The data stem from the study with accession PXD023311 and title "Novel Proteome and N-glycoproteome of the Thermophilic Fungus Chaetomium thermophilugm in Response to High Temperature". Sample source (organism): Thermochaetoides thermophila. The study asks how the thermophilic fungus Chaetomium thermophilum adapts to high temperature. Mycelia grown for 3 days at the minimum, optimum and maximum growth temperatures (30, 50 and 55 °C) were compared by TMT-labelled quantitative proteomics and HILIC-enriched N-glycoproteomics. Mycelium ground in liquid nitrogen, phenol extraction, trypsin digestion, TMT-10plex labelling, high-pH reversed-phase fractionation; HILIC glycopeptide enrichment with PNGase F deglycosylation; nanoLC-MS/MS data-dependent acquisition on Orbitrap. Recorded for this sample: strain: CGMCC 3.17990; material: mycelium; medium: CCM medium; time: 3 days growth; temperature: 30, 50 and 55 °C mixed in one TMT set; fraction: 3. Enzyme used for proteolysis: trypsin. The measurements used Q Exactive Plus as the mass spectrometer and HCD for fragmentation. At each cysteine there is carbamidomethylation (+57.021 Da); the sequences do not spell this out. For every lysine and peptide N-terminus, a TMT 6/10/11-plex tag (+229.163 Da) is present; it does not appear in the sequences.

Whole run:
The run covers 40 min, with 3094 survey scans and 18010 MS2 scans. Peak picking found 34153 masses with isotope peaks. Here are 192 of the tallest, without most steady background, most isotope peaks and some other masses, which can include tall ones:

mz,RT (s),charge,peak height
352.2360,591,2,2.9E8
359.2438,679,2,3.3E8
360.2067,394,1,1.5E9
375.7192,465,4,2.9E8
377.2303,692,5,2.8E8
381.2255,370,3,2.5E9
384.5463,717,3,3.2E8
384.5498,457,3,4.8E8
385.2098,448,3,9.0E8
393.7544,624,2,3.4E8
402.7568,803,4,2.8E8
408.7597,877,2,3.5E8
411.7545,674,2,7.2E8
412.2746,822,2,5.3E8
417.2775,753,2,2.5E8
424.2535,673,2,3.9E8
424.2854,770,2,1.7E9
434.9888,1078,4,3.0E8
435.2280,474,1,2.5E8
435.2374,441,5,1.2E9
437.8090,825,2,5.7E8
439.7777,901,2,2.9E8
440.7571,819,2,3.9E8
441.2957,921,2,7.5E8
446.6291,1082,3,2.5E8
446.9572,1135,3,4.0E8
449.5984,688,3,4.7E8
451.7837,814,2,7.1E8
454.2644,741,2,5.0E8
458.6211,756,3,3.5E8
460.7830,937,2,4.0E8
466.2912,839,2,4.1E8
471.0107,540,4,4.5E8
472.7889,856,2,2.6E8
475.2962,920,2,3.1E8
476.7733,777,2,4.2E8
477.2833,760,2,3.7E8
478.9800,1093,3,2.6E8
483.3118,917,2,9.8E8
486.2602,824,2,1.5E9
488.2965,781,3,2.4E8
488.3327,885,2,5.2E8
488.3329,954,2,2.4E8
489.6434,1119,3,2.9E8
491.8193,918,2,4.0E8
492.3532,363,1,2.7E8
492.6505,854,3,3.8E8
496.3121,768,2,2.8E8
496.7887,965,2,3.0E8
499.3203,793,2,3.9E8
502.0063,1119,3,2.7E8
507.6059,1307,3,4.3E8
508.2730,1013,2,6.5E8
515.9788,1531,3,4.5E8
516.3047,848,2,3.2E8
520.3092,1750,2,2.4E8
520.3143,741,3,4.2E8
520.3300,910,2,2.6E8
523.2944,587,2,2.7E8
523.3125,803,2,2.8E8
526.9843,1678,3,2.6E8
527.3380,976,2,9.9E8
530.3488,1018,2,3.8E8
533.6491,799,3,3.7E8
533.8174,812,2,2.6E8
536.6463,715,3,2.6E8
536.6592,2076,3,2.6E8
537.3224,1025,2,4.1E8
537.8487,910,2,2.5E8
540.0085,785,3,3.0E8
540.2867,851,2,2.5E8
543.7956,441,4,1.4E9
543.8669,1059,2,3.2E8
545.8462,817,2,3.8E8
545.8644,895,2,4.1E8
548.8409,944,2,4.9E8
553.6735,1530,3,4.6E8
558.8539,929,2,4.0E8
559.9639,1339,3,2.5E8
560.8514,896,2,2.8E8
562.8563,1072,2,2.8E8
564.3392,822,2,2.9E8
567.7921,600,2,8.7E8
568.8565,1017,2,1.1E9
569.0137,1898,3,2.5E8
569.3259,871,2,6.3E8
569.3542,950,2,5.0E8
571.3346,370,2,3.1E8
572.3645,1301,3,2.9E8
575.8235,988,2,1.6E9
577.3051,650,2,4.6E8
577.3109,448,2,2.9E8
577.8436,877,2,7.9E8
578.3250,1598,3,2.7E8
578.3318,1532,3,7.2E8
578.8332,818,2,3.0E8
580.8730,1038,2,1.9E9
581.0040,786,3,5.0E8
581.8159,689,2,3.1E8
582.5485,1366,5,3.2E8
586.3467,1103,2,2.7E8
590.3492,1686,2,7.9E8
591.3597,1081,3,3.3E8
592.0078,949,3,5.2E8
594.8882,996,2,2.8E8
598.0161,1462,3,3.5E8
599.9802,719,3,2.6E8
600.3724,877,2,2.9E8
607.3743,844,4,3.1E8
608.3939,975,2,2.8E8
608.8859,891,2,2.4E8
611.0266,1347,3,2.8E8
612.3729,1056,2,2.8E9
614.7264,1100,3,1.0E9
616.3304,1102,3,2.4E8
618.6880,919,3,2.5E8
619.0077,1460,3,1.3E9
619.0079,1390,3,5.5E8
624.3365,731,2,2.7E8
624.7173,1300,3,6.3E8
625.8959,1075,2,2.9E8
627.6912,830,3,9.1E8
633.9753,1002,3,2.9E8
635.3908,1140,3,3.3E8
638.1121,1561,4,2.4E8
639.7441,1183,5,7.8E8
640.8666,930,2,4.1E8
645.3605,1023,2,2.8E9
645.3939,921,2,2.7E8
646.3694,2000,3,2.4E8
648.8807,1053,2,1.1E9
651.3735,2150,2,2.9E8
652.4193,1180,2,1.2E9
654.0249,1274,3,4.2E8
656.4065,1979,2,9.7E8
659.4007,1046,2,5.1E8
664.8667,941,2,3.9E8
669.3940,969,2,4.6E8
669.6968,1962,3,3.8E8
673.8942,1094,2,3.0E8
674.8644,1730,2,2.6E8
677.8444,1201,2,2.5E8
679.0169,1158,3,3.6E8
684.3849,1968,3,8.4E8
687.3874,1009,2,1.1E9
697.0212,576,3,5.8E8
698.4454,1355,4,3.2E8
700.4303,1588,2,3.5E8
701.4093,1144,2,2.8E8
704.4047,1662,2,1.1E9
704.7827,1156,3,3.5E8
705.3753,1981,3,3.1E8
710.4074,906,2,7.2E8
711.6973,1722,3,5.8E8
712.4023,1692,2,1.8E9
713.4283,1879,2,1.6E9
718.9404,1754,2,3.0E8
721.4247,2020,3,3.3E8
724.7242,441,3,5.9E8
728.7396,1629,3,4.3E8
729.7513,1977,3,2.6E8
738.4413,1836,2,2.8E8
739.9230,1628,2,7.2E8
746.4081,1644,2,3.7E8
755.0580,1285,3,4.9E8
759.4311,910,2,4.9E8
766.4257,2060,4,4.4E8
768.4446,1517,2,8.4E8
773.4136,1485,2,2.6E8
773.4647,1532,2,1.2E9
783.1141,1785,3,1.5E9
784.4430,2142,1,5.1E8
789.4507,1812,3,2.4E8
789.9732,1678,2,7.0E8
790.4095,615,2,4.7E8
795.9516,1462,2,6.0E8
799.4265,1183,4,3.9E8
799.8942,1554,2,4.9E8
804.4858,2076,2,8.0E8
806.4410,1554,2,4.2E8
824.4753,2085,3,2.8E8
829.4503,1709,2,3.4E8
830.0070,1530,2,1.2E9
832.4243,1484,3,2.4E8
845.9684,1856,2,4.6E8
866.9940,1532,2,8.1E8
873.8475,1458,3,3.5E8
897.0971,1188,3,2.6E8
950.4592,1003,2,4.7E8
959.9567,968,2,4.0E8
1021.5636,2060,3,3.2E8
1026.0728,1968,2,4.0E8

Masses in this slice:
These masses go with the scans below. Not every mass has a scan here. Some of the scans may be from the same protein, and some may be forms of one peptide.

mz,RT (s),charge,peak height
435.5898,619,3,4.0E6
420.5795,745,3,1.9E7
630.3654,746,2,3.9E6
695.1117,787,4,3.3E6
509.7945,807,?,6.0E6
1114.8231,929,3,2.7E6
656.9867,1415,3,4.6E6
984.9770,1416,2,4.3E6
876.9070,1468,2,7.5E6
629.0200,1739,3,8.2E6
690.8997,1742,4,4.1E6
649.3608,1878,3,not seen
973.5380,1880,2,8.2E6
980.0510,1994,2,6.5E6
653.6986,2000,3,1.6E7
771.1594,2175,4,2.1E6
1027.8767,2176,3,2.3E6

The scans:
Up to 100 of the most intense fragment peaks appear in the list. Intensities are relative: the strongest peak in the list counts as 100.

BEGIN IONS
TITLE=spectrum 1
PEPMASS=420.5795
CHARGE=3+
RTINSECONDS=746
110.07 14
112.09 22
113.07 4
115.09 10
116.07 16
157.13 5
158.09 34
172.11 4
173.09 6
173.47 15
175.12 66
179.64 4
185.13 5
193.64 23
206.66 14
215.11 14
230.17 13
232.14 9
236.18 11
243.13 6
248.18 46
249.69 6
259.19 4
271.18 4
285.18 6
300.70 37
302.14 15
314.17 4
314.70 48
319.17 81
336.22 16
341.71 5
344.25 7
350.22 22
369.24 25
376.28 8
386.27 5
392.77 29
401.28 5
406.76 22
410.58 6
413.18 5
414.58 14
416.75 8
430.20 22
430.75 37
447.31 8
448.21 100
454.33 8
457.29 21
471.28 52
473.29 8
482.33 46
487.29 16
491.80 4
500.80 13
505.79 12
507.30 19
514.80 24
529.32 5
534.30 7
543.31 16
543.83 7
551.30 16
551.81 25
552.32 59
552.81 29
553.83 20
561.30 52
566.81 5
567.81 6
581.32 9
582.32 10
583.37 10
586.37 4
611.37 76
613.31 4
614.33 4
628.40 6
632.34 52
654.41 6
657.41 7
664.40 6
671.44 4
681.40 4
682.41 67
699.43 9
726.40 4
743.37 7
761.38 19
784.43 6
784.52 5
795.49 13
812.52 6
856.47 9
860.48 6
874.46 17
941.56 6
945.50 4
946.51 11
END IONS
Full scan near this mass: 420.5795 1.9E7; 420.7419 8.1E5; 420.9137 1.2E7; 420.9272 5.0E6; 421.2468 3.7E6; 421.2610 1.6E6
Interpretation: RLEALESGR (secure, 99%)
From: FAR1 domain-containing protein (CTHT_0071410, G0SFM8, Chaetomium thermophilum)
Annotation:
* 112.09 = immonium R-NH3
* 157.13 = int. AL-CO
* 158.09 = y1-NH3
* 175.12 = y1
* 185.13 = int. AL
* 193.64 = b1++
* 215.11 = y2-NH3
* 230.17 = intact tag
* 232.14 = y2
* 243.13 = int. LE
* 302.14 = y3-NH3
* 314.17 = int. LEA
* 314.70 = b3++
* 319.17 = y3
* 341.71 = b4-NH3++
* 350.22 = b4++
* 386.27 = b1
* 406.76 = b5++
* 414.58 = precursor-H2O+++
* 430.20 = y4-H2O
* 448.21 = y4
* 471.28 = b6++
* 482.33 = b2-NH3
* 505.79 = b7-H2O++
* 514.80 = b7++
* 534.30 = b8-H2O++
* 543.31 = b8++
* 561.30 = y5
* 611.37 = b3-NH3
* 614.33 = y6-H2O
* 628.40 = b3
* 632.34 = y6
* 671.44 = a4
* 682.41 = b4-NH3
* 699.43 = b4
* 743.37 = y7-H2O
* 761.38 = y7
* 784.52 = a5
* 795.49 = b5-NH3
* 812.52 = b5
* 874.46 = y8
* 941.56 = b6

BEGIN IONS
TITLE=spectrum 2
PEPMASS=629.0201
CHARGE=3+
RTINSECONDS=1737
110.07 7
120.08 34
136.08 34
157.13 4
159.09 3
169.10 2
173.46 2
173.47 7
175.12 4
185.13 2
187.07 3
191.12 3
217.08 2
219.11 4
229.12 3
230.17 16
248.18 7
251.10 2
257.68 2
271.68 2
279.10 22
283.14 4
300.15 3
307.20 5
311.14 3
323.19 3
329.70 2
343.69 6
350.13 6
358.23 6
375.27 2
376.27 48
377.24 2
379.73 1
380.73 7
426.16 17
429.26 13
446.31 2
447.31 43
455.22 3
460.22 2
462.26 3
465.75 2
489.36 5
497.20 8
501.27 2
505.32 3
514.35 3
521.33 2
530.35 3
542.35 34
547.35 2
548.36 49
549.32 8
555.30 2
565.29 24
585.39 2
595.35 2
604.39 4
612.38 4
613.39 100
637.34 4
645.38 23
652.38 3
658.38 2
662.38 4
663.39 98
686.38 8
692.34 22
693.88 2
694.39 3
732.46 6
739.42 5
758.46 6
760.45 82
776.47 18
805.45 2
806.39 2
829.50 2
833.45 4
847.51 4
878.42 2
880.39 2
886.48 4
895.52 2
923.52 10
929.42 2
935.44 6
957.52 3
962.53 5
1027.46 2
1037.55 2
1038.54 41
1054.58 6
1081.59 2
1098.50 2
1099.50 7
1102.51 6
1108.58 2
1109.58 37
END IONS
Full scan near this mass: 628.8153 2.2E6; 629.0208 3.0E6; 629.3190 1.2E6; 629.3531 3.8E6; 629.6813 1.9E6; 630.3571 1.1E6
Interpretation: QAIAFYDAIDTAK (secure, 99%)
From: cystathionine gamma-synthase (CTHT_0048260, G0SAY7, Chaetomium thermophilum)
Annotation:
* 120.08 = immonium F
* 136.08 = immonium Y
* 157.13 = int. AI-CO
* 185.13 = int. AI
* 187.07 = int. DA
* 191.12 = int. AF-CO
* 217.08 = int. DT
* 219.11 = int. AF
* 229.12 = int. ID
* 230.17 = intact tag
* 251.10 = int. YD-CO
* 279.10 = int. YD
* 283.14 = int. FY-CO
* 300.15 = int. DAI
* 311.14 = int. FY
* 323.19 = y4-H2O++
* 350.13 = int. YDA
* 358.23 = b1
* 376.27 = y1
* 379.73 = y5-H2O++
* 426.16 = int. FYD
* 429.26 = b2
* 447.31 = y2
* 497.20 = int. AFYD
* 514.35 = a3
* 530.35 = y3-H2O
* 542.35 = b3
* 548.36 = y3
* 585.39 = a4
* 613.39 = b4
* 645.38 = y4-H2O
* 663.39 = y4
* 732.46 = a5
* 758.46 = y5-H2O
* 760.45 = b5
* 776.47 = y5
* 829.50 = y6-H2O
* 847.51 = y6
* 895.52 = a6
* 923.52 = b6
* 962.53 = y7
* 1038.54 = b7
* 1081.59 = a8
* 1108.58 = y8-NH3
* 1109.58 = b8

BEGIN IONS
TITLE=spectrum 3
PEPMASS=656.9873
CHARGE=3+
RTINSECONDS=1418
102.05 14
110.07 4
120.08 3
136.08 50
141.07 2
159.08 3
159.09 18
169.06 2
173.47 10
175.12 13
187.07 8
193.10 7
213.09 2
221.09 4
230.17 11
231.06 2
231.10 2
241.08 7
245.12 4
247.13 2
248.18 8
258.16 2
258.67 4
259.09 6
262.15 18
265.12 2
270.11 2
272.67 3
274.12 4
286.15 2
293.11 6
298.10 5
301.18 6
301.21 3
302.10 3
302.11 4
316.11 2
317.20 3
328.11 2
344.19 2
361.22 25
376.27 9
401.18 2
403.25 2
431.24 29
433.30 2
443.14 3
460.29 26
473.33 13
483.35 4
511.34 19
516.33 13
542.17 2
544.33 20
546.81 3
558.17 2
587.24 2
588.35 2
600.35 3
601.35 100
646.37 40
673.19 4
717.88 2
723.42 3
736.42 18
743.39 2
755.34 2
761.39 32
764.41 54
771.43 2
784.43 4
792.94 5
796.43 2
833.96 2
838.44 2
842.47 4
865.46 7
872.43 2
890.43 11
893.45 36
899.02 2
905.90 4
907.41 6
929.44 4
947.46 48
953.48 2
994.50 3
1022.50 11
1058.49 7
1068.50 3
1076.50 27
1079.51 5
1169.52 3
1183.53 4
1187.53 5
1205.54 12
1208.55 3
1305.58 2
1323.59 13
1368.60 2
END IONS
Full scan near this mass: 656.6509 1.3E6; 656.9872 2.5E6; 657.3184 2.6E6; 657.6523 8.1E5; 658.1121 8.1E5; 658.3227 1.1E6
Interpretation: SNIGYEEGEDWVVSR (secure, 99%)
From: cystathionine gamma-synthase (CTHT_0048260, G0SAY7, Chaetomium thermophilum)
Annotation:
* 102.05 = immonium E
* 136.08 = immonium Y
* 159.08 = int. EG-CO
* 159.09 = immonium W
* 169.06 = int. EG-H2O
* 175.12 = y1
* 187.07 = int. EG
* 193.10 = int. GY-CO
* 221.09 = int. GY
* 230.17 = intact tag
* 231.10 = int. EE-CO
* 241.08 = int. EE-H2O
* 245.12 = y2-NH3
* 258.16 = int. WV-CO
* 259.09 = int. EE
* 262.15 = y2
* 265.12 = int. YE-CO
* 274.12 = int. DW-CO
* 286.15 = int. WV
* 293.11 = int. YE
* 298.10 = int. EEG-H2O
* 302.10 = int. GED
* 302.11 = int. DW
* 316.11 = int. EEG
* 317.20 = b1
* 344.19 = y3-NH3
* 361.22 = y3
* 401.18 = int. DWV
* 403.25 = a2
* 431.24 = b2
* 460.29 = y4
* 516.33 = a3
* 544.33 = b3
* 601.35 = b4
* 646.37 = y5
* 736.42 = a5
* 743.39 = y6-H2O
* 761.39 = y6
* 764.41 = b5
* 865.46 = a6
* 872.43 = y7-H2O
* 890.43 = y7
* 893.45 = b6
* 929.44 = y8-H2O
* 947.46 = y8
* 994.50 = a7
* 1022.50 = b7
* 1058.49 = y9-H2O
* 1076.50 = y9
* 1079.51 = b8
* 1187.53 = y10-H2O
* 1205.54 = y10
* 1208.55 = b9
* 1305.58 = b10-H2O
* 1323.59 = b10
* 1368.60 = y11

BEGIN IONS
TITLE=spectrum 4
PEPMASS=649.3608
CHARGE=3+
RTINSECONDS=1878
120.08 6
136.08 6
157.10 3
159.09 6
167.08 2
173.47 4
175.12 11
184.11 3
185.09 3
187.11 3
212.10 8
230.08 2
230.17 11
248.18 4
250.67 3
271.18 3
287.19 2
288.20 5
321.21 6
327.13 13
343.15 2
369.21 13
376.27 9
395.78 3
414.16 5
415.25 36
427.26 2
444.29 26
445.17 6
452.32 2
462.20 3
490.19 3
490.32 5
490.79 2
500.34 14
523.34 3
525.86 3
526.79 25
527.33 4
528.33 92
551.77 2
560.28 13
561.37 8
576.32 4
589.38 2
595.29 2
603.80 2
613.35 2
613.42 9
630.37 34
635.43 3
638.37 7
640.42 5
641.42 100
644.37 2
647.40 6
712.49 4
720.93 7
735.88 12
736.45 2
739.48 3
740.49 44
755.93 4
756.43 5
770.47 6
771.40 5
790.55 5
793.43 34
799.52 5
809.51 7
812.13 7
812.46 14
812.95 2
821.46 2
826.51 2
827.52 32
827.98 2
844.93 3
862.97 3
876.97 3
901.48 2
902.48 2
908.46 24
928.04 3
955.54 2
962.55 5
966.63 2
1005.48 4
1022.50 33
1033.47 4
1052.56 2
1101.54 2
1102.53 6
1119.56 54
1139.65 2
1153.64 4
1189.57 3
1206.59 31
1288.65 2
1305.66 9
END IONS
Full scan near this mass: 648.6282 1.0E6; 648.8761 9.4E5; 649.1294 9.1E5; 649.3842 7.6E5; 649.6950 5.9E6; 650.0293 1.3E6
Interpretation: GQILVSPNDYWGVIR (secure, 99%)
From: Gylcosyl hydrolase 115 C-terminal domain-containing protein (CTHT_0018210, G0S2R7, Chaetomium thermophilum)
Annotation:
* 136.08 = immonium Y
* 157.10 = int. GV
* 159.09 = immonium W
* 167.08 = int. SP-H2O
* 175.12 = y1
* 184.11 = int. PN-CO
* 185.09 = int. SP
* 187.11 = int. VS
* 212.10 = int. PN
* 230.08 = int. ND
* 230.17 = intact tag
* 271.18 = y2-NH3
* 287.19 = b1
* 288.20 = y2
* 327.13 = int. PND
* 414.16 = int. SPND
* 415.25 = b2
* 427.26 = y4-NH3
* 444.29 = y4
* 490.19 = int. PNDY
* 500.34 = a3
* 528.33 = b3
* 551.77 = y9-NH3++
* 560.28 = y9++
* 595.29 = y10-NH3++
* 603.80 = y10++
* 613.35 = y5-NH3
* 613.42 = a4
* 630.37 = y5
* 641.42 = b4
* 712.49 = a5
* 740.49 = b5
* 793.43 = y6
* 799.52 = a6
* 809.51 = b6-H2O
* 827.52 = b6
* 908.46 = y7
* 1005.48 = y8-NH3
* 1022.50 = y8
* 1101.54 = y9-H2O
* 1102.53 = y9-NH3
* 1119.56 = y9
* 1153.64 = b9
* 1189.57 = y10-NH3
* 1206.59 = y10
* 1305.66 = y11

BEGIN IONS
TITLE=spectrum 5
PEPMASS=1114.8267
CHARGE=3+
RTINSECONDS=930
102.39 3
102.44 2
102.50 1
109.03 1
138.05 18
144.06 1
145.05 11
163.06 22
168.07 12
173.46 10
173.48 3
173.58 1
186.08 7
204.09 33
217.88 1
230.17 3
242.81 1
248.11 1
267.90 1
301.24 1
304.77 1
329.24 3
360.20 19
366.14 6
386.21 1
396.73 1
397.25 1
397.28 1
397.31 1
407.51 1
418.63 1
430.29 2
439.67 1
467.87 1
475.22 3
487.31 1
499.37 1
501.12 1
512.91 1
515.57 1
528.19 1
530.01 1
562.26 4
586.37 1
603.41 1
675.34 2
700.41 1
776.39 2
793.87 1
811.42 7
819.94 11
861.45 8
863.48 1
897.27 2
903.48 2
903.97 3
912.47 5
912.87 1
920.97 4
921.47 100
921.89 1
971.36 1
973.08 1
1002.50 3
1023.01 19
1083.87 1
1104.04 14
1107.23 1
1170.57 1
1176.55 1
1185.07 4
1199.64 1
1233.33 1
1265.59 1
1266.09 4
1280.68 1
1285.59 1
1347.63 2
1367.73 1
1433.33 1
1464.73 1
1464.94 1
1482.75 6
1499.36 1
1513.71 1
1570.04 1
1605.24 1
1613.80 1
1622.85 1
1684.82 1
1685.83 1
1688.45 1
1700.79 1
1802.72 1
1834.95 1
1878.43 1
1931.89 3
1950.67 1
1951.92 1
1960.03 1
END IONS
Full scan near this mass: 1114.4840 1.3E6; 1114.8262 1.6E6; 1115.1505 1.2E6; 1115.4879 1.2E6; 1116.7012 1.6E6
Interpretation: VTGVN[Glycan:HexNAc2Hex8]YTLSNGQR picked at isotope +2 (probable, 90%)
From: Gylcosyl hydrolase 115 C-terminal domain-containing protein (CTHT_0018210, G0S2R7, Chaetomium thermophilum)
Annotation:
* 138.05 = HexNAc fragment
* 144.06 = HexNAc fragment
* 168.07 = HexNAc-2H2O
* 186.08 = HexNAc-H2O
* 204.09 = HexNAc
* 230.17 = intact tag
* 301.24 = a1
* 329.24 = b1
* 360.20 = y3
* 366.14 = HexHexNAc
* 430.29 = b2
* 487.31 = b3
* 528.19 = Hex2HexNAc
* 586.37 = b4
* 700.41 = b5
* 863.48 = b6
* 920.97 = Y1++
* 921.47 = Y1++ isotope
* 1265.59 = Y5++
* 1266.09 = Y5++ isotope

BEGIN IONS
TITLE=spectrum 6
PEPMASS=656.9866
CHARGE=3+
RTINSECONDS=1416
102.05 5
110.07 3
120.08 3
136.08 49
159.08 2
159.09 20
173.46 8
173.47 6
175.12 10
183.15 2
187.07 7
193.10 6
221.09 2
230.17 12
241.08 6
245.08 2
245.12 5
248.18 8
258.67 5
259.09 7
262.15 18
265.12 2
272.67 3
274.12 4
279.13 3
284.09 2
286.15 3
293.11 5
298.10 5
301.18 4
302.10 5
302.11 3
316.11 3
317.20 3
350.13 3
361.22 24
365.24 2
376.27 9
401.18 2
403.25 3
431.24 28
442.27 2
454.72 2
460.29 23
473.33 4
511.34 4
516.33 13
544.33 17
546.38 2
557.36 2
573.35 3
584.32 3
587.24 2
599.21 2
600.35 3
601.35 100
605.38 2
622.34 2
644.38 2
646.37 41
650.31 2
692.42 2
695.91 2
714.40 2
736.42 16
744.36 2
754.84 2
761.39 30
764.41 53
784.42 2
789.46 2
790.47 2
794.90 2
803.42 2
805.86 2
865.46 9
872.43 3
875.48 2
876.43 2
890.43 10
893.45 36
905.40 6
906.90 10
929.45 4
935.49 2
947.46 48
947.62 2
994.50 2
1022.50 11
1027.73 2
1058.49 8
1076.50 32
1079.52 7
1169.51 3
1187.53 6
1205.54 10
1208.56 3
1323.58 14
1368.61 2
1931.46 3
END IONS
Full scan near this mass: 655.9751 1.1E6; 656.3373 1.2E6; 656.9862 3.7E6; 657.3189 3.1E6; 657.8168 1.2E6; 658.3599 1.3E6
The same precursor as scan 3 and at about the same time. Recurring here: scan 3's y4, y5, y6, y7, y8, y9, y10 and y11.
Interpretation: SNIGYEEGEDWVVSR (secure, 99%)
From: cystathionine gamma-synthase (CTHT_0048260, G0SAY7, Chaetomium thermophilum)
Annotation:
* 102.05 = immonium E
* 136.08 = immonium Y
* 159.08 = int. EG-CO
* 159.09 = immonium W
* 175.12 = y1
* 187.07 = int. EG
* 193.10 = int. GY-CO
* 221.09 = int. GY
* 230.17 = intact tag
* 241.08 = int. EE-H2O
* 245.08 = int. ED
* 245.12 = y2-NH3
* 259.09 = int. EE
* 262.15 = y2
* 265.12 = int. YE-CO
* 274.12 = int. DW-CO
* 284.09 = int. GED-H2O
* 286.15 = int. WV
* 293.11 = int. YE
* 298.10 = int. EEG-H2O
* 302.10 = int. GED
* 302.11 = int. DW
* 316.11 = int. EEG
* 317.20 = b1
* 350.13 = int. GYE
* 361.22 = y3
* 401.18 = int. DWV
* 403.25 = a2
* 431.24 = b2
* 442.27 = y4-H2O
* 460.29 = y4
* 516.33 = a3
* 544.33 = b3
* 573.35 = a4
* 584.32 = b4-NH3
* 601.35 = b4
* 646.37 = y5
* 736.42 = a5
* 744.36 = y6-NH3
* 761.39 = y6
* 764.41 = b5
* 865.46 = a6
* 872.43 = y7-H2O
* 876.43 = b6-NH3
* 890.43 = y7
* 893.45 = b6
* 929.45 = y8-H2O
* 947.46 = y8
* 994.50 = a7
* 1022.50 = b7
* 1058.49 = y9-H2O
* 1076.50 = y9
* 1079.52 = b8
* 1187.53 = y10-H2O
* 1205.54 = y10
* 1208.56 = b9
* 1323.58 = b10
* 1368.61 = y11

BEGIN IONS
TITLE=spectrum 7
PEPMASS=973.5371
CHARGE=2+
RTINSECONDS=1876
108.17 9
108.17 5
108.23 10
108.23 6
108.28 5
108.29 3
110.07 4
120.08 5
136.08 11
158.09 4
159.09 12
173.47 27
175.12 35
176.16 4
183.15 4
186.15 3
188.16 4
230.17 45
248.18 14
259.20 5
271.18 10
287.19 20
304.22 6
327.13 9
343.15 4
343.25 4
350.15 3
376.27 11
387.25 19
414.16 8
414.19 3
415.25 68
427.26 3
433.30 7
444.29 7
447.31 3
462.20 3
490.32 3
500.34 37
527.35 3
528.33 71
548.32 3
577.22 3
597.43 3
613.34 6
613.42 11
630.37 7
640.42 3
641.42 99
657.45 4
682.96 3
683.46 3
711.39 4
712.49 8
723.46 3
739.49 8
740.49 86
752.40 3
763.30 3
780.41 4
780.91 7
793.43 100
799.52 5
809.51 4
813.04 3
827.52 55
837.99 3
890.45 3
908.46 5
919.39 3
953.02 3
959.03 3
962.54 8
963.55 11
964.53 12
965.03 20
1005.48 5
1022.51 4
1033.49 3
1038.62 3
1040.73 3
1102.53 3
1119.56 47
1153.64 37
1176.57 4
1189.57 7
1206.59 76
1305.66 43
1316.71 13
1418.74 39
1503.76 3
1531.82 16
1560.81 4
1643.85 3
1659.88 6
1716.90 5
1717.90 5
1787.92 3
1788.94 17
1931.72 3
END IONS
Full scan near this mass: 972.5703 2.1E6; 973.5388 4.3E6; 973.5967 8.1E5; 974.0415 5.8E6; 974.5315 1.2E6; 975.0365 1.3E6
The same neutral mass as scan 4, in a different charge state and at about the same time. The peaks in common include that scan's y4, y5, y6, y7, y8, y9, y10 and y11.
Interpretation: GQILVSPNDYWGVIR (secure, 99%)
From: Gylcosyl hydrolase 115 C-terminal domain-containing protein (CTHT_0018210, G0S2R7, Chaetomium thermophilum)
Annotation:
* 136.08 = immonium Y
* 158.09 = y1-NH3
* 159.09 = immonium W
* 175.12 = y1
* 230.17 = intact tag
* 259.20 = a1
* 271.18 = y2-NH3
* 287.19 = b1
* 327.13 = int. PND
* 350.15 = int. YW
* 387.25 = a2
* 414.16 = int. SPND
* 415.25 = b2
* 427.26 = y4-NH3
* 444.29 = y4
* 500.34 = a3
* 528.33 = b3
* 613.34 = y5-NH3
* 613.42 = a4
* 630.37 = y5
* 641.42 = b4
* 712.49 = a5
* 723.46 = b5-NH3
* 740.49 = b5
* 793.43 = y6
* 799.52 = a6
* 809.51 = b6-H2O
* 827.52 = b6
* 890.45 = y7-H2O
* 908.46 = y7
* 964.53 = precursor-H2O++
* 965.03 = precursor-NH3++
* 1005.48 = y8-NH3
* 1022.51 = y8
* 1038.62 = b8
* 1102.53 = y9-NH3
* 1119.56 = y9
* 1153.64 = b9
* 1189.57 = y10-NH3
* 1206.59 = y10
* 1305.66 = y11
* 1316.71 = b10
* 1418.74 = y12
* 1531.82 = y13
* 1659.88 = y14

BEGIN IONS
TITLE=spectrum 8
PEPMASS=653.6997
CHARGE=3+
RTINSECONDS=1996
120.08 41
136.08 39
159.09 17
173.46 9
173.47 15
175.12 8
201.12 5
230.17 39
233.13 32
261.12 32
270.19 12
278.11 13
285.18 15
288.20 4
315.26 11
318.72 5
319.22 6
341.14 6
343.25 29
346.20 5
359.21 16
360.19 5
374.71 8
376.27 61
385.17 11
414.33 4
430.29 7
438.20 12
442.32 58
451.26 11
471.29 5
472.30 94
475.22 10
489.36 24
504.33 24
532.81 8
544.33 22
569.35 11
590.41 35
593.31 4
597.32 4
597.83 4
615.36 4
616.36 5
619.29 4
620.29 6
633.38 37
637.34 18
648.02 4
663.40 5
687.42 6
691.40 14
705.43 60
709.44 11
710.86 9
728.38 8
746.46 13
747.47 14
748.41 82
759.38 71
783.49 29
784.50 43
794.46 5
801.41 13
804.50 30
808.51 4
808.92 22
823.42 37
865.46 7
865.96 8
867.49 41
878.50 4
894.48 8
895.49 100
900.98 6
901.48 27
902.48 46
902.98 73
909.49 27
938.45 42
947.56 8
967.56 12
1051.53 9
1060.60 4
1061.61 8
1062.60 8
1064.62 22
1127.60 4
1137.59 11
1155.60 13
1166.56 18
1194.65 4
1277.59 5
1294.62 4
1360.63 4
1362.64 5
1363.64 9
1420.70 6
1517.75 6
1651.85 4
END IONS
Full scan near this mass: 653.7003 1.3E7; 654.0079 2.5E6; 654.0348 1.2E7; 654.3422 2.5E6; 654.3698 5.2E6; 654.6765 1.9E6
Interpretation: SINFGFPYVDTLK (probable, 90%)
From: cystathionine gamma-synthase (CTHT_0048260, G0SAY7, Chaetomium thermophilum)
Annotation:
* 120.08 = immonium F
* 136.08 = immonium Y
* 230.17 = intact tag
* 360.19 = int. PYV
* 376.27 = y1
* 430.29 = b2
* 475.22 = int. PYVD
* 489.36 = y2
* 532.81 = y7++
* 544.33 = b3
* 590.41 = y3
* 597.83 = y8-NH3++
* 663.40 = a4
* 687.42 = y4-H2O
* 691.40 = b4
* 705.43 = y4
* 748.41 = b5
* 804.50 = y5
* 867.49 = a6
* 895.49 = b6
* 967.56 = y6
* 1064.62 = y7
* 1127.60 = a8
* 1137.59 = b8-H2O
* 1155.60 = b8
* 1194.65 = y8-NH3

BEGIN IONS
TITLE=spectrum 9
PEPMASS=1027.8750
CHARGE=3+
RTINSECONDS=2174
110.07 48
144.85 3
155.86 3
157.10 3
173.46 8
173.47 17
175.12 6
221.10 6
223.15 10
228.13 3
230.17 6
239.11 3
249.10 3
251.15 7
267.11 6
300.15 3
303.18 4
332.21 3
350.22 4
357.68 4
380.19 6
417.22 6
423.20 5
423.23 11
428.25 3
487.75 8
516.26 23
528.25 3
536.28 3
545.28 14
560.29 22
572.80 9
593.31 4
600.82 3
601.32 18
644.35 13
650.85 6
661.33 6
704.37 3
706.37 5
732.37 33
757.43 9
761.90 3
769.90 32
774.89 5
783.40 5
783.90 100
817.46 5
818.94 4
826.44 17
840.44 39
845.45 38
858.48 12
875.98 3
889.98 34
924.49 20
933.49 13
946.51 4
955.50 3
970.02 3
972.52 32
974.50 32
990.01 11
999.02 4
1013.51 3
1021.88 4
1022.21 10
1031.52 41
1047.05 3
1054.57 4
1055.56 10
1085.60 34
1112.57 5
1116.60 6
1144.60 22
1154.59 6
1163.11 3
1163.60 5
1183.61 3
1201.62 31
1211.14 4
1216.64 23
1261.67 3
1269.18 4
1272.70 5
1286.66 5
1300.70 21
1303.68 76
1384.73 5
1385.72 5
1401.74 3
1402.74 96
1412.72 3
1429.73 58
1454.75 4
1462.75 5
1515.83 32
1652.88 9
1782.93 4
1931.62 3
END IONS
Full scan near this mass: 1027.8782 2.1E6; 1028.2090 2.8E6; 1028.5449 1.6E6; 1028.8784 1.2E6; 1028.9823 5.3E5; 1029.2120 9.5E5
Interpretation: GTGDTAIEGLGVEHIVSMLNTLVQNQR (secure, 99%)
From: Gylcosyl hydrolase 115 C-terminal domain-containing protein (CTHT_0018210, G0S2R7, Chaetomium thermophilum)
Annotation:
* 110.07 = immonium H
* 157.10 = int. GV
* 175.12 = y1
* 223.15 = int. HI-CO
* 228.13 = int. LN
* 230.17 = intact tag
* 239.11 = int. EH-CO
* 249.10 = int. EH-H2O
* 251.15 = int. HI
* 267.11 = int. EH
* 300.15 = int. IEG
* 303.18 = y2
* 350.22 = int. HIV
* 380.19 = int. EHI
* 417.22 = y3
* 423.20 = int. GVEH
* 428.25 = int. NTLV
* 528.25 = y4-NH3
* 545.28 = y4
* 560.29 = b4
* 644.35 = y5
* 661.33 = b5
* 704.37 = a6
* 732.37 = b6
* 757.43 = y6
* 774.89 = b14-H2O++
* 783.90 = b14++
* 817.46 = a7
* 840.44 = b15++
* 845.45 = b7
* 858.48 = y7
* 889.98 = b16++
* 924.49 = b17-H2O++
* 933.49 = b17++
* 946.51 = a8
* 955.50 = y8-NH3
* 972.52 = y8
* 974.50 = b8
* 990.01 = b18-H2O++
* 999.02 = b18++
* 1013.51 = b9-H2O
* 1021.88 = precursor-H2O+++
* 1022.21 = precursor-NH3+++
* 1031.52 = b9
* 1054.57 = y19++
* 1055.56 = b19++
* 1085.60 = y9
* 1112.57 = b20++
* 1116.60 = a10
* 1144.60 = b10
* 1154.59 = b21-NH3++
* 1163.11 = b21++
* 1183.61 = b11-H2O
* 1201.62 = b11
* 1211.14 = y22++
* 1216.64 = y10
* 1261.67 = y23++
* 1269.18 = b23++
* 1272.70 = a12
* 1286.66 = y11-NH3
* 1300.70 = b12
* 1303.68 = y11
* 1384.73 = y12-H2O
* 1385.72 = y12-NH3
* 1401.74 = a13
* 1402.74 = y12
* 1429.73 = b13
* 1515.83 = y13
* 1652.88 = y14

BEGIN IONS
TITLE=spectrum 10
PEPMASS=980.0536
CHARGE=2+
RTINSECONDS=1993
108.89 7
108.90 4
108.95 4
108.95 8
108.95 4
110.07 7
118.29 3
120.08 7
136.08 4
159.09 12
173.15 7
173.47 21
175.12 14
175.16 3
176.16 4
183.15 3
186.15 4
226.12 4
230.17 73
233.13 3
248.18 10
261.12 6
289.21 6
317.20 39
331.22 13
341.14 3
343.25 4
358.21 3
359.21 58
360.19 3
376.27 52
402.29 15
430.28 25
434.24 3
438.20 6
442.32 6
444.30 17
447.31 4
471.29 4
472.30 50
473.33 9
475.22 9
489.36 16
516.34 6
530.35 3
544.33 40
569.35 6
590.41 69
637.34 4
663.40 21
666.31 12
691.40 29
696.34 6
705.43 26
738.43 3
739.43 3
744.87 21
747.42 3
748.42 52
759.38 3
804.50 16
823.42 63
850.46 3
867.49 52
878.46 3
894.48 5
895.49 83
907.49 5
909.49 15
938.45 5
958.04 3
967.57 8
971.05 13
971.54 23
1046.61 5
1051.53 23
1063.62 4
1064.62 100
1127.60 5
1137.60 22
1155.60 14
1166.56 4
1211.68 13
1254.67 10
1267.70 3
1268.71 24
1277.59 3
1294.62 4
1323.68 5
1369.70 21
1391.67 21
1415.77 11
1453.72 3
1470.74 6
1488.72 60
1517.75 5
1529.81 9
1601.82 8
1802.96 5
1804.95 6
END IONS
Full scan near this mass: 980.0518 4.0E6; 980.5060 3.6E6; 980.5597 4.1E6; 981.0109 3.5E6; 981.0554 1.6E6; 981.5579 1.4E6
The same neutral mass as scan 8, at another charge and at about the same time. Shared peaks include scan 8's b8, y1, y2, y3, y4, y5, y6 and y7.
Interpretation: SINFGFPYVDTLK (secure, 99%)
From: cystathionine gamma-synthase (CTHT_0048260, G0SAY7, Chaetomium thermophilum)
Annotation:
* 120.08 = immonium F
* 136.08 = immonium Y
* 230.17 = intact tag
* 233.13 = int. PY-CO
* 261.12 = int. PY
* 289.21 = a1
* 317.20 = b1
* 360.19 = int. PYV
* 376.27 = y1
* 402.29 = a2
* 430.28 = b2
* 475.22 = int. PYVD
* 489.36 = y2
* 516.34 = a3
* 544.33 = b3
* 590.41 = y3
* 663.40 = a4
* 691.40 = b4
* 705.43 = y4
* 748.42 = b5
* 804.50 = y5
* 867.49 = a6
* 878.46 = b6-NH3
* 895.49 = b6
* 967.57 = y6
* 971.05 = precursor-H2O++
* 971.54 = precursor-NH3++
* 1046.61 = y7-H2O
* 1064.62 = y7
* 1127.60 = a8
* 1137.60 = b8-H2O
* 1155.60 = b8
* 1211.68 = y8
* 1254.67 = b9
* 1268.71 = y9
* 1369.70 = b10
* 1415.77 = y10
* 1453.72 = b11-NH3
* 1470.74 = b11
* 1529.81 = y11
Looks chimeric with: ELPPQDIDWWYIR [z=2] - y1 175.12, b2 472.30, b3 569.35, y4 637.34, y5 823.42, b6 909.49, y6 938.45, y7 1051.53, y8 1166.56, y9 1294.62, b9 1323.68, y10 1391.67, y11 1488.72, y12 1601.82

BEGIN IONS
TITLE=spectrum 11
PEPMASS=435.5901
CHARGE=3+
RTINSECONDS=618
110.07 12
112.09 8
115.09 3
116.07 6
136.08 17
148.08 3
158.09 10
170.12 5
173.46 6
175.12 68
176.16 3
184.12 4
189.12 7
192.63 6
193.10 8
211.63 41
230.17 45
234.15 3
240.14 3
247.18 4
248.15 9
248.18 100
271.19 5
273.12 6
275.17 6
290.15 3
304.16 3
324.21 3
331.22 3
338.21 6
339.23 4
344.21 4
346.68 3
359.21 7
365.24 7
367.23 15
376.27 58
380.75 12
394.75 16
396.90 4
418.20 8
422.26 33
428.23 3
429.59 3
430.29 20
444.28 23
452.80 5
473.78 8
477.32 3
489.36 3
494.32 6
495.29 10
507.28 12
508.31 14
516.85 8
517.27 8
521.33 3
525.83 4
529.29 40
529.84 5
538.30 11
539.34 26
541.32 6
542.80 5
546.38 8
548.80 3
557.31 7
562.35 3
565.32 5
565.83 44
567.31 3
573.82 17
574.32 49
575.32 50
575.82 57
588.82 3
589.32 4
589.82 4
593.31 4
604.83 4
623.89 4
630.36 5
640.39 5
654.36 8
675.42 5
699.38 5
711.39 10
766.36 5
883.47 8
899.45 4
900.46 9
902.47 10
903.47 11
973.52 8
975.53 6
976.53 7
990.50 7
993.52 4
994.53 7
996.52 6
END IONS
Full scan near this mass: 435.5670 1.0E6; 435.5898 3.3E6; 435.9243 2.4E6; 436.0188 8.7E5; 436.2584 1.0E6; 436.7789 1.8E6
Interpretation: unassigned

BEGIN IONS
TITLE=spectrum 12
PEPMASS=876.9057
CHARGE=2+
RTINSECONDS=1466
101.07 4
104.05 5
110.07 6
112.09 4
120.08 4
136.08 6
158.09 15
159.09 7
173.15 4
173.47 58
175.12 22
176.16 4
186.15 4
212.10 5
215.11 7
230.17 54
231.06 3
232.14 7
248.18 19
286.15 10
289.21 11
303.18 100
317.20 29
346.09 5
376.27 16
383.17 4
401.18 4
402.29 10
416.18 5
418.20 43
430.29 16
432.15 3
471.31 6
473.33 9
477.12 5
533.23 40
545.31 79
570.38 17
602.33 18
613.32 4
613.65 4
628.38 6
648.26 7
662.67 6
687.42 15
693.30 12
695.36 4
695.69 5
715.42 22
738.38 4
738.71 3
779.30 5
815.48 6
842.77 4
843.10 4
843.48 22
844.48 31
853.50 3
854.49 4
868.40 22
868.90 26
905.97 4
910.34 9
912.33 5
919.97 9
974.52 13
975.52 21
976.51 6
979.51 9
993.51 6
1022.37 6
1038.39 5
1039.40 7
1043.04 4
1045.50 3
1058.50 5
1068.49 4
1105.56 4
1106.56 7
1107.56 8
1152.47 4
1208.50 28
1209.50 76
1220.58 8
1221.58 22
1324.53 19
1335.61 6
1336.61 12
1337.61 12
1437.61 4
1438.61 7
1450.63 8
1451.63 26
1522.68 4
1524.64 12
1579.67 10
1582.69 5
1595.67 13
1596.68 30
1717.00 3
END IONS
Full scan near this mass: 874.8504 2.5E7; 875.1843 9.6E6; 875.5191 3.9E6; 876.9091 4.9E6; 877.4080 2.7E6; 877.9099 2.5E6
Interpretation: SLDGLQMMDDDAGR (secure, 99%)
From: FAR1 domain-containing protein (CTHT_0071410, G0SFM8, Chaetomium thermophilum)
Annotation:
* 101.07 = immonium Q
* 104.05 = immonium M
* 112.09 = immonium R-NH3
* 158.09 = y1-NH3
* 175.12 = y1
* 215.11 = y2-NH3
* 230.17 = intact tag
* 231.06 = int. DD
* 232.14 = y2
* 286.15 = y3-NH3
* 289.21 = a1
* 303.18 = y3
* 317.20 = b1
* 346.09 = int. DDD
* 401.18 = y4-NH3
* 402.29 = a2
* 418.20 = y4
* 430.29 = b2
* 477.12 = int. MDDD
* 533.23 = y5
* 545.31 = b3
* 602.33 = b4
* 648.26 = y6
* 687.42 = a5
* 715.42 = b5
* 779.30 = y7
* 815.48 = a6
* 843.48 = b6
* 868.40 = precursor-NH3++
* 868.90 = precursor-NH3++ isotope
* 910.34 = y8
* 974.52 = b7
* 1038.39 = y9
* 1105.56 = b8
* 1208.50 = y11
* 1220.58 = b9
* 1335.61 = b10
* 1450.63 = b11

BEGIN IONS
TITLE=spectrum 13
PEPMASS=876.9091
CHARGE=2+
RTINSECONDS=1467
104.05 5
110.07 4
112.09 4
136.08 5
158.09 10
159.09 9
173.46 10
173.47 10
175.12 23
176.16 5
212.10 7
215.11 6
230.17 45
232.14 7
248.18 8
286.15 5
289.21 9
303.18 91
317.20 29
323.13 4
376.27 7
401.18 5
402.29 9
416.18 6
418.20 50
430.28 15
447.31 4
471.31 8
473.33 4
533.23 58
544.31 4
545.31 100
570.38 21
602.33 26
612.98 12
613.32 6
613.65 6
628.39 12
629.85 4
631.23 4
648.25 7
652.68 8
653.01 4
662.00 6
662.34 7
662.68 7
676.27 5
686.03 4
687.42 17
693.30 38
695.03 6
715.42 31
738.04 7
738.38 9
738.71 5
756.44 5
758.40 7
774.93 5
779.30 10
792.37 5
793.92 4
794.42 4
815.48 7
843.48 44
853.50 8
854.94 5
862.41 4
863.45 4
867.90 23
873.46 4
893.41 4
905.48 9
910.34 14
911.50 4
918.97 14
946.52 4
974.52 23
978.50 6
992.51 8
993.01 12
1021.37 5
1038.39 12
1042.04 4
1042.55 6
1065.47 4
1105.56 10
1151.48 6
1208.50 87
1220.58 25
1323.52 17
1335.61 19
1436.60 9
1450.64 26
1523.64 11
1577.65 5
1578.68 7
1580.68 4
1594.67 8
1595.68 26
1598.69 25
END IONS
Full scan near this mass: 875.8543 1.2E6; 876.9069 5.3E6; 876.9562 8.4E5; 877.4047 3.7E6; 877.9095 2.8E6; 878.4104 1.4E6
Same precursor as scan 12 and at about the same time. Recurring here: scan 12's y3, y4, y5, y6, y7, y8, y9 and y11.
Interpretation: SLDGLQMMDDDAGR (secure, 99%)
From: FAR1 domain-containing protein (CTHT_0071410, G0SFM8, Chaetomium thermophilum)
Annotation:
* 104.05 = immonium M
* 112.09 = immonium R-NH3
* 158.09 = y1-NH3
* 175.12 = y1
* 215.11 = y2-NH3
* 230.17 = intact tag
* 232.14 = y2
* 286.15 = y3-NH3
* 289.21 = a1
* 303.18 = y3
* 317.20 = b1
* 401.18 = y4-NH3
* 402.29 = a2
* 418.20 = y4
* 430.28 = b2
* 533.23 = y5
* 545.31 = b3
* 602.33 = b4
* 631.23 = y6-NH3
* 648.25 = y6
* 687.42 = a5
* 715.42 = b5
* 779.30 = y7
* 815.48 = a6
* 843.48 = b6
* 867.90 = precursor-H2O++
* 910.34 = y8
* 946.52 = a7
* 974.52 = b7
* 1021.37 = y9-NH3
* 1038.39 = y9
* 1105.56 = b8
* 1151.48 = y10
* 1208.50 = y11
* 1220.58 = b9
* 1323.52 = y12
* 1335.61 = b10
* 1436.60 = y13
* 1450.64 = b11

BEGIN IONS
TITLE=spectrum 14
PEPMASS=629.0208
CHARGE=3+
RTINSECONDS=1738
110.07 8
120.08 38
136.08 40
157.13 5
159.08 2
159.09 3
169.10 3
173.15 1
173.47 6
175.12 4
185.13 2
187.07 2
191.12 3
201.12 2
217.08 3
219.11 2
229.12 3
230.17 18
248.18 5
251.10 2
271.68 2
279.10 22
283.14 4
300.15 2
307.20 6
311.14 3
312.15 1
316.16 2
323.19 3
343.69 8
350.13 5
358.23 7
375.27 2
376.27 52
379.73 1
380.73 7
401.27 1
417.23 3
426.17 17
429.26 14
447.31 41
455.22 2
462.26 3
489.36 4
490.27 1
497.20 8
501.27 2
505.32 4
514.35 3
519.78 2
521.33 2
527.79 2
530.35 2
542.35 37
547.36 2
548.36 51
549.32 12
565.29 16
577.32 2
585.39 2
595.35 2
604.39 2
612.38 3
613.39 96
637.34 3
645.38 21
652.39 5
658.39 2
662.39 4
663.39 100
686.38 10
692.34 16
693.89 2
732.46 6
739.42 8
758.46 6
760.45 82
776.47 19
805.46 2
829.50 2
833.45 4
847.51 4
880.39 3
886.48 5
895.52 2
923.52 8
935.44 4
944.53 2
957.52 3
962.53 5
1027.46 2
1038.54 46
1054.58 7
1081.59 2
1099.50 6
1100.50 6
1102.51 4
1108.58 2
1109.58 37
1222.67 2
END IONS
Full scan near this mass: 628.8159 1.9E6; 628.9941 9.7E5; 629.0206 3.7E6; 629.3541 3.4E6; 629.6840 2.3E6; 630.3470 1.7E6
The same precursor as scan 2 and at about the same time. The peaks in common include that scan's b8, y1, y2, y3, y4, y5, y6 and y7.
Interpretation: QAIAFYDAIDTAK (secure, 99%)
From: cystathionine gamma-synthase (CTHT_0048260, G0SAY7, Chaetomium thermophilum)
Annotation:
* 120.08 = immonium F
* 136.08 = immonium Y
* 157.13 = int. AI-CO
* 159.08 = int. DA-CO
* 185.13 = int. AI
* 187.07 = int. DA
* 191.12 = int. AF-CO
* 201.12 = int. ID-CO
* 217.08 = int. DT
* 219.11 = int. AF
* 229.12 = int. ID
* 230.17 = intact tag
* 251.10 = int. YD-CO
* 279.10 = int. YD
* 283.14 = int. FY-CO
* 300.15 = int. DAI
* 311.14 = int. FY
* 323.19 = y4-H2O++
* 350.13 = int. YDA
* 358.23 = b1
* 376.27 = y1
* 379.73 = y5-H2O++
* 401.27 = a2
* 426.17 = int. FYD
* 429.26 = b2
* 447.31 = y2
* 497.20 = int. AFYD
* 514.35 = a3
* 530.35 = y3-H2O
* 542.35 = b3
* 548.36 = y3
* 585.39 = a4
* 613.39 = b4
* 645.38 = y4-H2O
* 663.39 = y4
* 732.46 = a5
* 758.46 = y5-H2O
* 760.45 = b5
* 776.47 = y5
* 829.50 = y6-H2O
* 847.51 = y6
* 895.52 = a6
* 923.52 = b6
* 944.53 = y7-H2O
* 962.53 = y7
* 1038.54 = b7
* 1081.59 = a8
* 1108.58 = y8-NH3
* 1109.58 = b8
* 1222.67 = b9

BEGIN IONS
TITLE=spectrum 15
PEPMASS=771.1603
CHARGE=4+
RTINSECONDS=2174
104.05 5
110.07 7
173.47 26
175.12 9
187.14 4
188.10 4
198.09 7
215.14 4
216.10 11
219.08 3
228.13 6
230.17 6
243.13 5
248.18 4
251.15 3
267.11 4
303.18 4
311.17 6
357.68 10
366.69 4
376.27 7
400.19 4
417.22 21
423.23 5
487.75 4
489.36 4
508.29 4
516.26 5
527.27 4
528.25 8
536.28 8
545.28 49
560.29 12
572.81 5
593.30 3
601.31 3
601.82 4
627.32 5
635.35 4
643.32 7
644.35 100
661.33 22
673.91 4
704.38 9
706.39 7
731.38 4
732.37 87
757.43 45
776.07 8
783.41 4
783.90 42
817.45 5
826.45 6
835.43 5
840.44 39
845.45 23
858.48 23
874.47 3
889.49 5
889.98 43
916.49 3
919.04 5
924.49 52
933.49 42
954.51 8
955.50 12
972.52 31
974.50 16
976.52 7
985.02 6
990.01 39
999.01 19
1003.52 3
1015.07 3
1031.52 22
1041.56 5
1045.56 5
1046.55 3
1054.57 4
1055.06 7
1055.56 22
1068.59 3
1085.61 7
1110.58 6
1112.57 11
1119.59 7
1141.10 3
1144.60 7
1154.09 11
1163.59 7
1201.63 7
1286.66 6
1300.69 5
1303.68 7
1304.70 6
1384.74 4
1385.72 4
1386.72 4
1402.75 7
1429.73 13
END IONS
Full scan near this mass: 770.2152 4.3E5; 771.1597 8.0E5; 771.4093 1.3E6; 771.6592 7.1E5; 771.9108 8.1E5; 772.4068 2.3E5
Same neutral mass as scan 9, in a different charge state and at about the same time. The peaks in common include that scan's y5, y6, y7, y8, y9, y11, y12 and y19++.
Interpretation: GTGDTAIEGLGVEHIVSMLNTLVQNQR (secure, 99%)
From: Gylcosyl hydrolase 115 C-terminal domain-containing protein (CTHT_0018210, G0S2R7, Chaetomium thermophilum)
Annotation:
* 104.05 = immonium M
* 110.07 = immonium H
* 175.12 = y1
* 187.14 = int. TL-CO
* 188.10 = int. NT-CO
* 198.09 = int. NT-H2O
* 215.14 = int. TL
* 216.10 = int. NT
* 219.08 = int. SM
* 228.13 = int. LN
* 230.17 = intact tag
* 243.13 = int. IE
* 251.15 = int. HI
* 267.11 = int. EH
* 303.18 = y2
* 400.19 = y3-NH3
* 417.22 = y3
* 527.27 = y4-H2O
* 528.25 = y4-NH3
* 545.28 = y4
* 560.29 = b4
* 627.32 = y5-NH3
* 643.32 = b5-H2O
* 644.35 = y5
* 661.33 = b5
* 704.38 = a6
* 732.37 = b6
* 757.43 = y6
* 783.90 = b14++
* 840.44 = b15++
* 845.45 = b7
* 858.48 = y7
* 889.98 = b16++
* 924.49 = b17-H2O++
* 933.49 = b17++
* 954.51 = y8-H2O
* 955.50 = y8-NH3
* 972.52 = y8
* 974.50 = b8
* 990.01 = b18-H2O++
* 999.01 = b18++
* 1031.52 = b9
* 1045.56 = y19-H2O++
* 1046.55 = b19-H2O++
* 1054.57 = y19++
* 1055.06 = y19++ isotope
* 1055.56 = b19++
* 1068.59 = y9-NH3
* 1085.61 = y9
* 1110.58 = y20-NH3++
* 1112.57 = b20++
* 1144.60 = b10
* 1154.09 = b21-H2O++
* 1201.63 = b11
* 1286.66 = y11-NH3
* 1300.69 = b12
* 1303.68 = y11
* 1384.74 = y12-H2O
* 1385.72 = y12-NH3
* 1386.72 = y12-NH3 isotope
* 1402.75 = y12
* 1429.73 = b13

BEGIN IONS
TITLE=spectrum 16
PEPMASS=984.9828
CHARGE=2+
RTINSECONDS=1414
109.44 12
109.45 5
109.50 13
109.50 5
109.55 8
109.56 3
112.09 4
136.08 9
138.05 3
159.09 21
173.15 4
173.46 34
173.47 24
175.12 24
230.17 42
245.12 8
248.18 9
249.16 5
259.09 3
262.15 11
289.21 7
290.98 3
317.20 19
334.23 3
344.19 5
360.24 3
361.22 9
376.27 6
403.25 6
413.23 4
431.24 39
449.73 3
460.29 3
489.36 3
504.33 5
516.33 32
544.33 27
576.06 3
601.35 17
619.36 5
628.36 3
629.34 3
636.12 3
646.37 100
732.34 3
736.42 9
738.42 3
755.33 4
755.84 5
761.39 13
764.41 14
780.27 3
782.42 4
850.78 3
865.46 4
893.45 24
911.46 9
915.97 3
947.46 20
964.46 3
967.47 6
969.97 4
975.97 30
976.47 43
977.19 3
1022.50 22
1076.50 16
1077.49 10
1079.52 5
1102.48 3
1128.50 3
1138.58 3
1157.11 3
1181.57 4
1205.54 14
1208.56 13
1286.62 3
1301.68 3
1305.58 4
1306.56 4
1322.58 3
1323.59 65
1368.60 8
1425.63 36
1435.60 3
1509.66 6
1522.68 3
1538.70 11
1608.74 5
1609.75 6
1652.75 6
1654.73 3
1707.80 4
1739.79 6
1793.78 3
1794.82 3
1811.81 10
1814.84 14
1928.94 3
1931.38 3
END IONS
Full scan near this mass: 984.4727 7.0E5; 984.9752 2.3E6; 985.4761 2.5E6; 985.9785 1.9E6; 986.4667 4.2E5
Same neutral mass as scan 3, in a different charge state and at about the same time. Recurring here: scan 3's y3, y4, y5, y6, y8, y9, y10 and y11.
Interpretation: SNIGYEEGEDWVVSR (probable, 90%)
From: cystathionine gamma-synthase (CTHT_0048260, G0SAY7, Chaetomium thermophilum)
Annotation:
* 112.09 = immonium R-NH3
* 136.08 = immonium Y
* 159.09 = immonium W
* 175.12 = y1
* 230.17 = intact tag
* 245.12 = y2-NH3
* 259.09 = int. EE
* 262.15 = y2
* 289.21 = a1
* 317.20 = b1
* 344.19 = y3-NH3
* 361.22 = y3
* 403.25 = a2
* 413.23 = b2-H2O
* 431.24 = b2
* 460.29 = y4
* 516.33 = a3
* 544.33 = b3
* 601.35 = b4
* 628.36 = y5-H2O
* 629.34 = y5-NH3
* 646.37 = y5
* 736.42 = a5
* 761.39 = y6
* 764.41 = b5
* 865.46 = a6
* 893.45 = b6
* 947.46 = y8
* 975.97 = precursor-H2O++
* 976.47 = precursor-NH3++
* 1022.50 = b7
* 1076.50 = y9
* 1079.52 = b8
* 1205.54 = y10
* 1208.56 = b9
* 1305.58 = b10-H2O
* 1306.56 = b10-NH3
* 1323.59 = b10
* 1368.60 = y11
* 1425.63 = y12
* 1509.66 = b11
* 1538.70 = y13
* 1608.74 = b12
* 1609.75 = b12 isotope
* 1652.75 = y14
* 1707.80 = b13
* 1794.82 = b14

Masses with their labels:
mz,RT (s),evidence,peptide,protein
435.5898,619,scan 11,not assigned,-
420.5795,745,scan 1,RLEALESGR,FAR1 domain-containing protein (G0SFM8)
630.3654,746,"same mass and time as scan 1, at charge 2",RLEALESGR,FAR1 domain-containing protein (G0SFM8)
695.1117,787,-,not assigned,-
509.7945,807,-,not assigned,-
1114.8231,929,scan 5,VTGVN[Glycan:HexNAc2Hex8]YTLSNGQR picked at isotope +2,Gylcosyl hydrolase 115 C-terminal domain-containing protein (G0S2R7)
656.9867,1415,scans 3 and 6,SNIGYEEGEDWVVSR,cystathionine gamma-synthase (G0SAY7)
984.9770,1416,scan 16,SNIGYEEGEDWVVSR,cystathionine gamma-synthase (G0SAY7)
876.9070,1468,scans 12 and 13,SLDGLQMMDDDAGR,FAR1 domain-containing protein (G0SFM8)
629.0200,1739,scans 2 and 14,QAIAFYDAIDTAK,cystathionine gamma-synthase (G0SAY7)
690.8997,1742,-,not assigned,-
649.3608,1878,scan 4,GQILVSPNDYWGVIR,Gylcosyl hydrolase 115 C-terminal domain-containing protein (G0S2R7)
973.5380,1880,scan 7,GQILVSPNDYWGVIR,Gylcosyl hydrolase 115 C-terminal domain-containing protein (G0S2R7)
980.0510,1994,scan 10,SINFGFPYVDTLK,cystathionine gamma-synthase (G0SAY7)
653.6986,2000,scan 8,SINFGFPYVDTLK,cystathionine gamma-synthase (G0SAY7)
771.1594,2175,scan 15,GTGDTAIEGLGVEHIVSMLNTLVQNQR,Gylcosyl hydrolase 115 C-terminal domain-containing protein (G0S2R7)
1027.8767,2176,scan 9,GTGDTAIEGLGVEHIVSMLNTLVQNQR,Gylcosyl hydrolase 115 C-terminal domain-containing protein (G0S2R7)

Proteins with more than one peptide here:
- Scans 1, 12 and 13: 2 peptides of FAR1 domain-containing protein (CTHT_0071410, G0SFM8, Chaetomium thermophilum). These scans cover residues 416-424 and 493-506 of its 513 residues.
- Scans 2, 3, 6, 8, 10, 14 and 16: 3 peptides of cystathionine gamma-synthase (CTHT_0048260, G0SAY7, Chaetomium thermophilum). These scans cover residues 27-41, 314-326 and 532-544 of its 621 residues.
- Scans 4, 5, 7, 9 and 15: 3 peptides of Gylcosyl hydrolase 115 C-terminal domain-containing protein (CTHT_0018210, G0S2R7, Chaetomium thermophilum). These scans cover residues 45-59, 71-83 and 364-390 of its 1073 residues.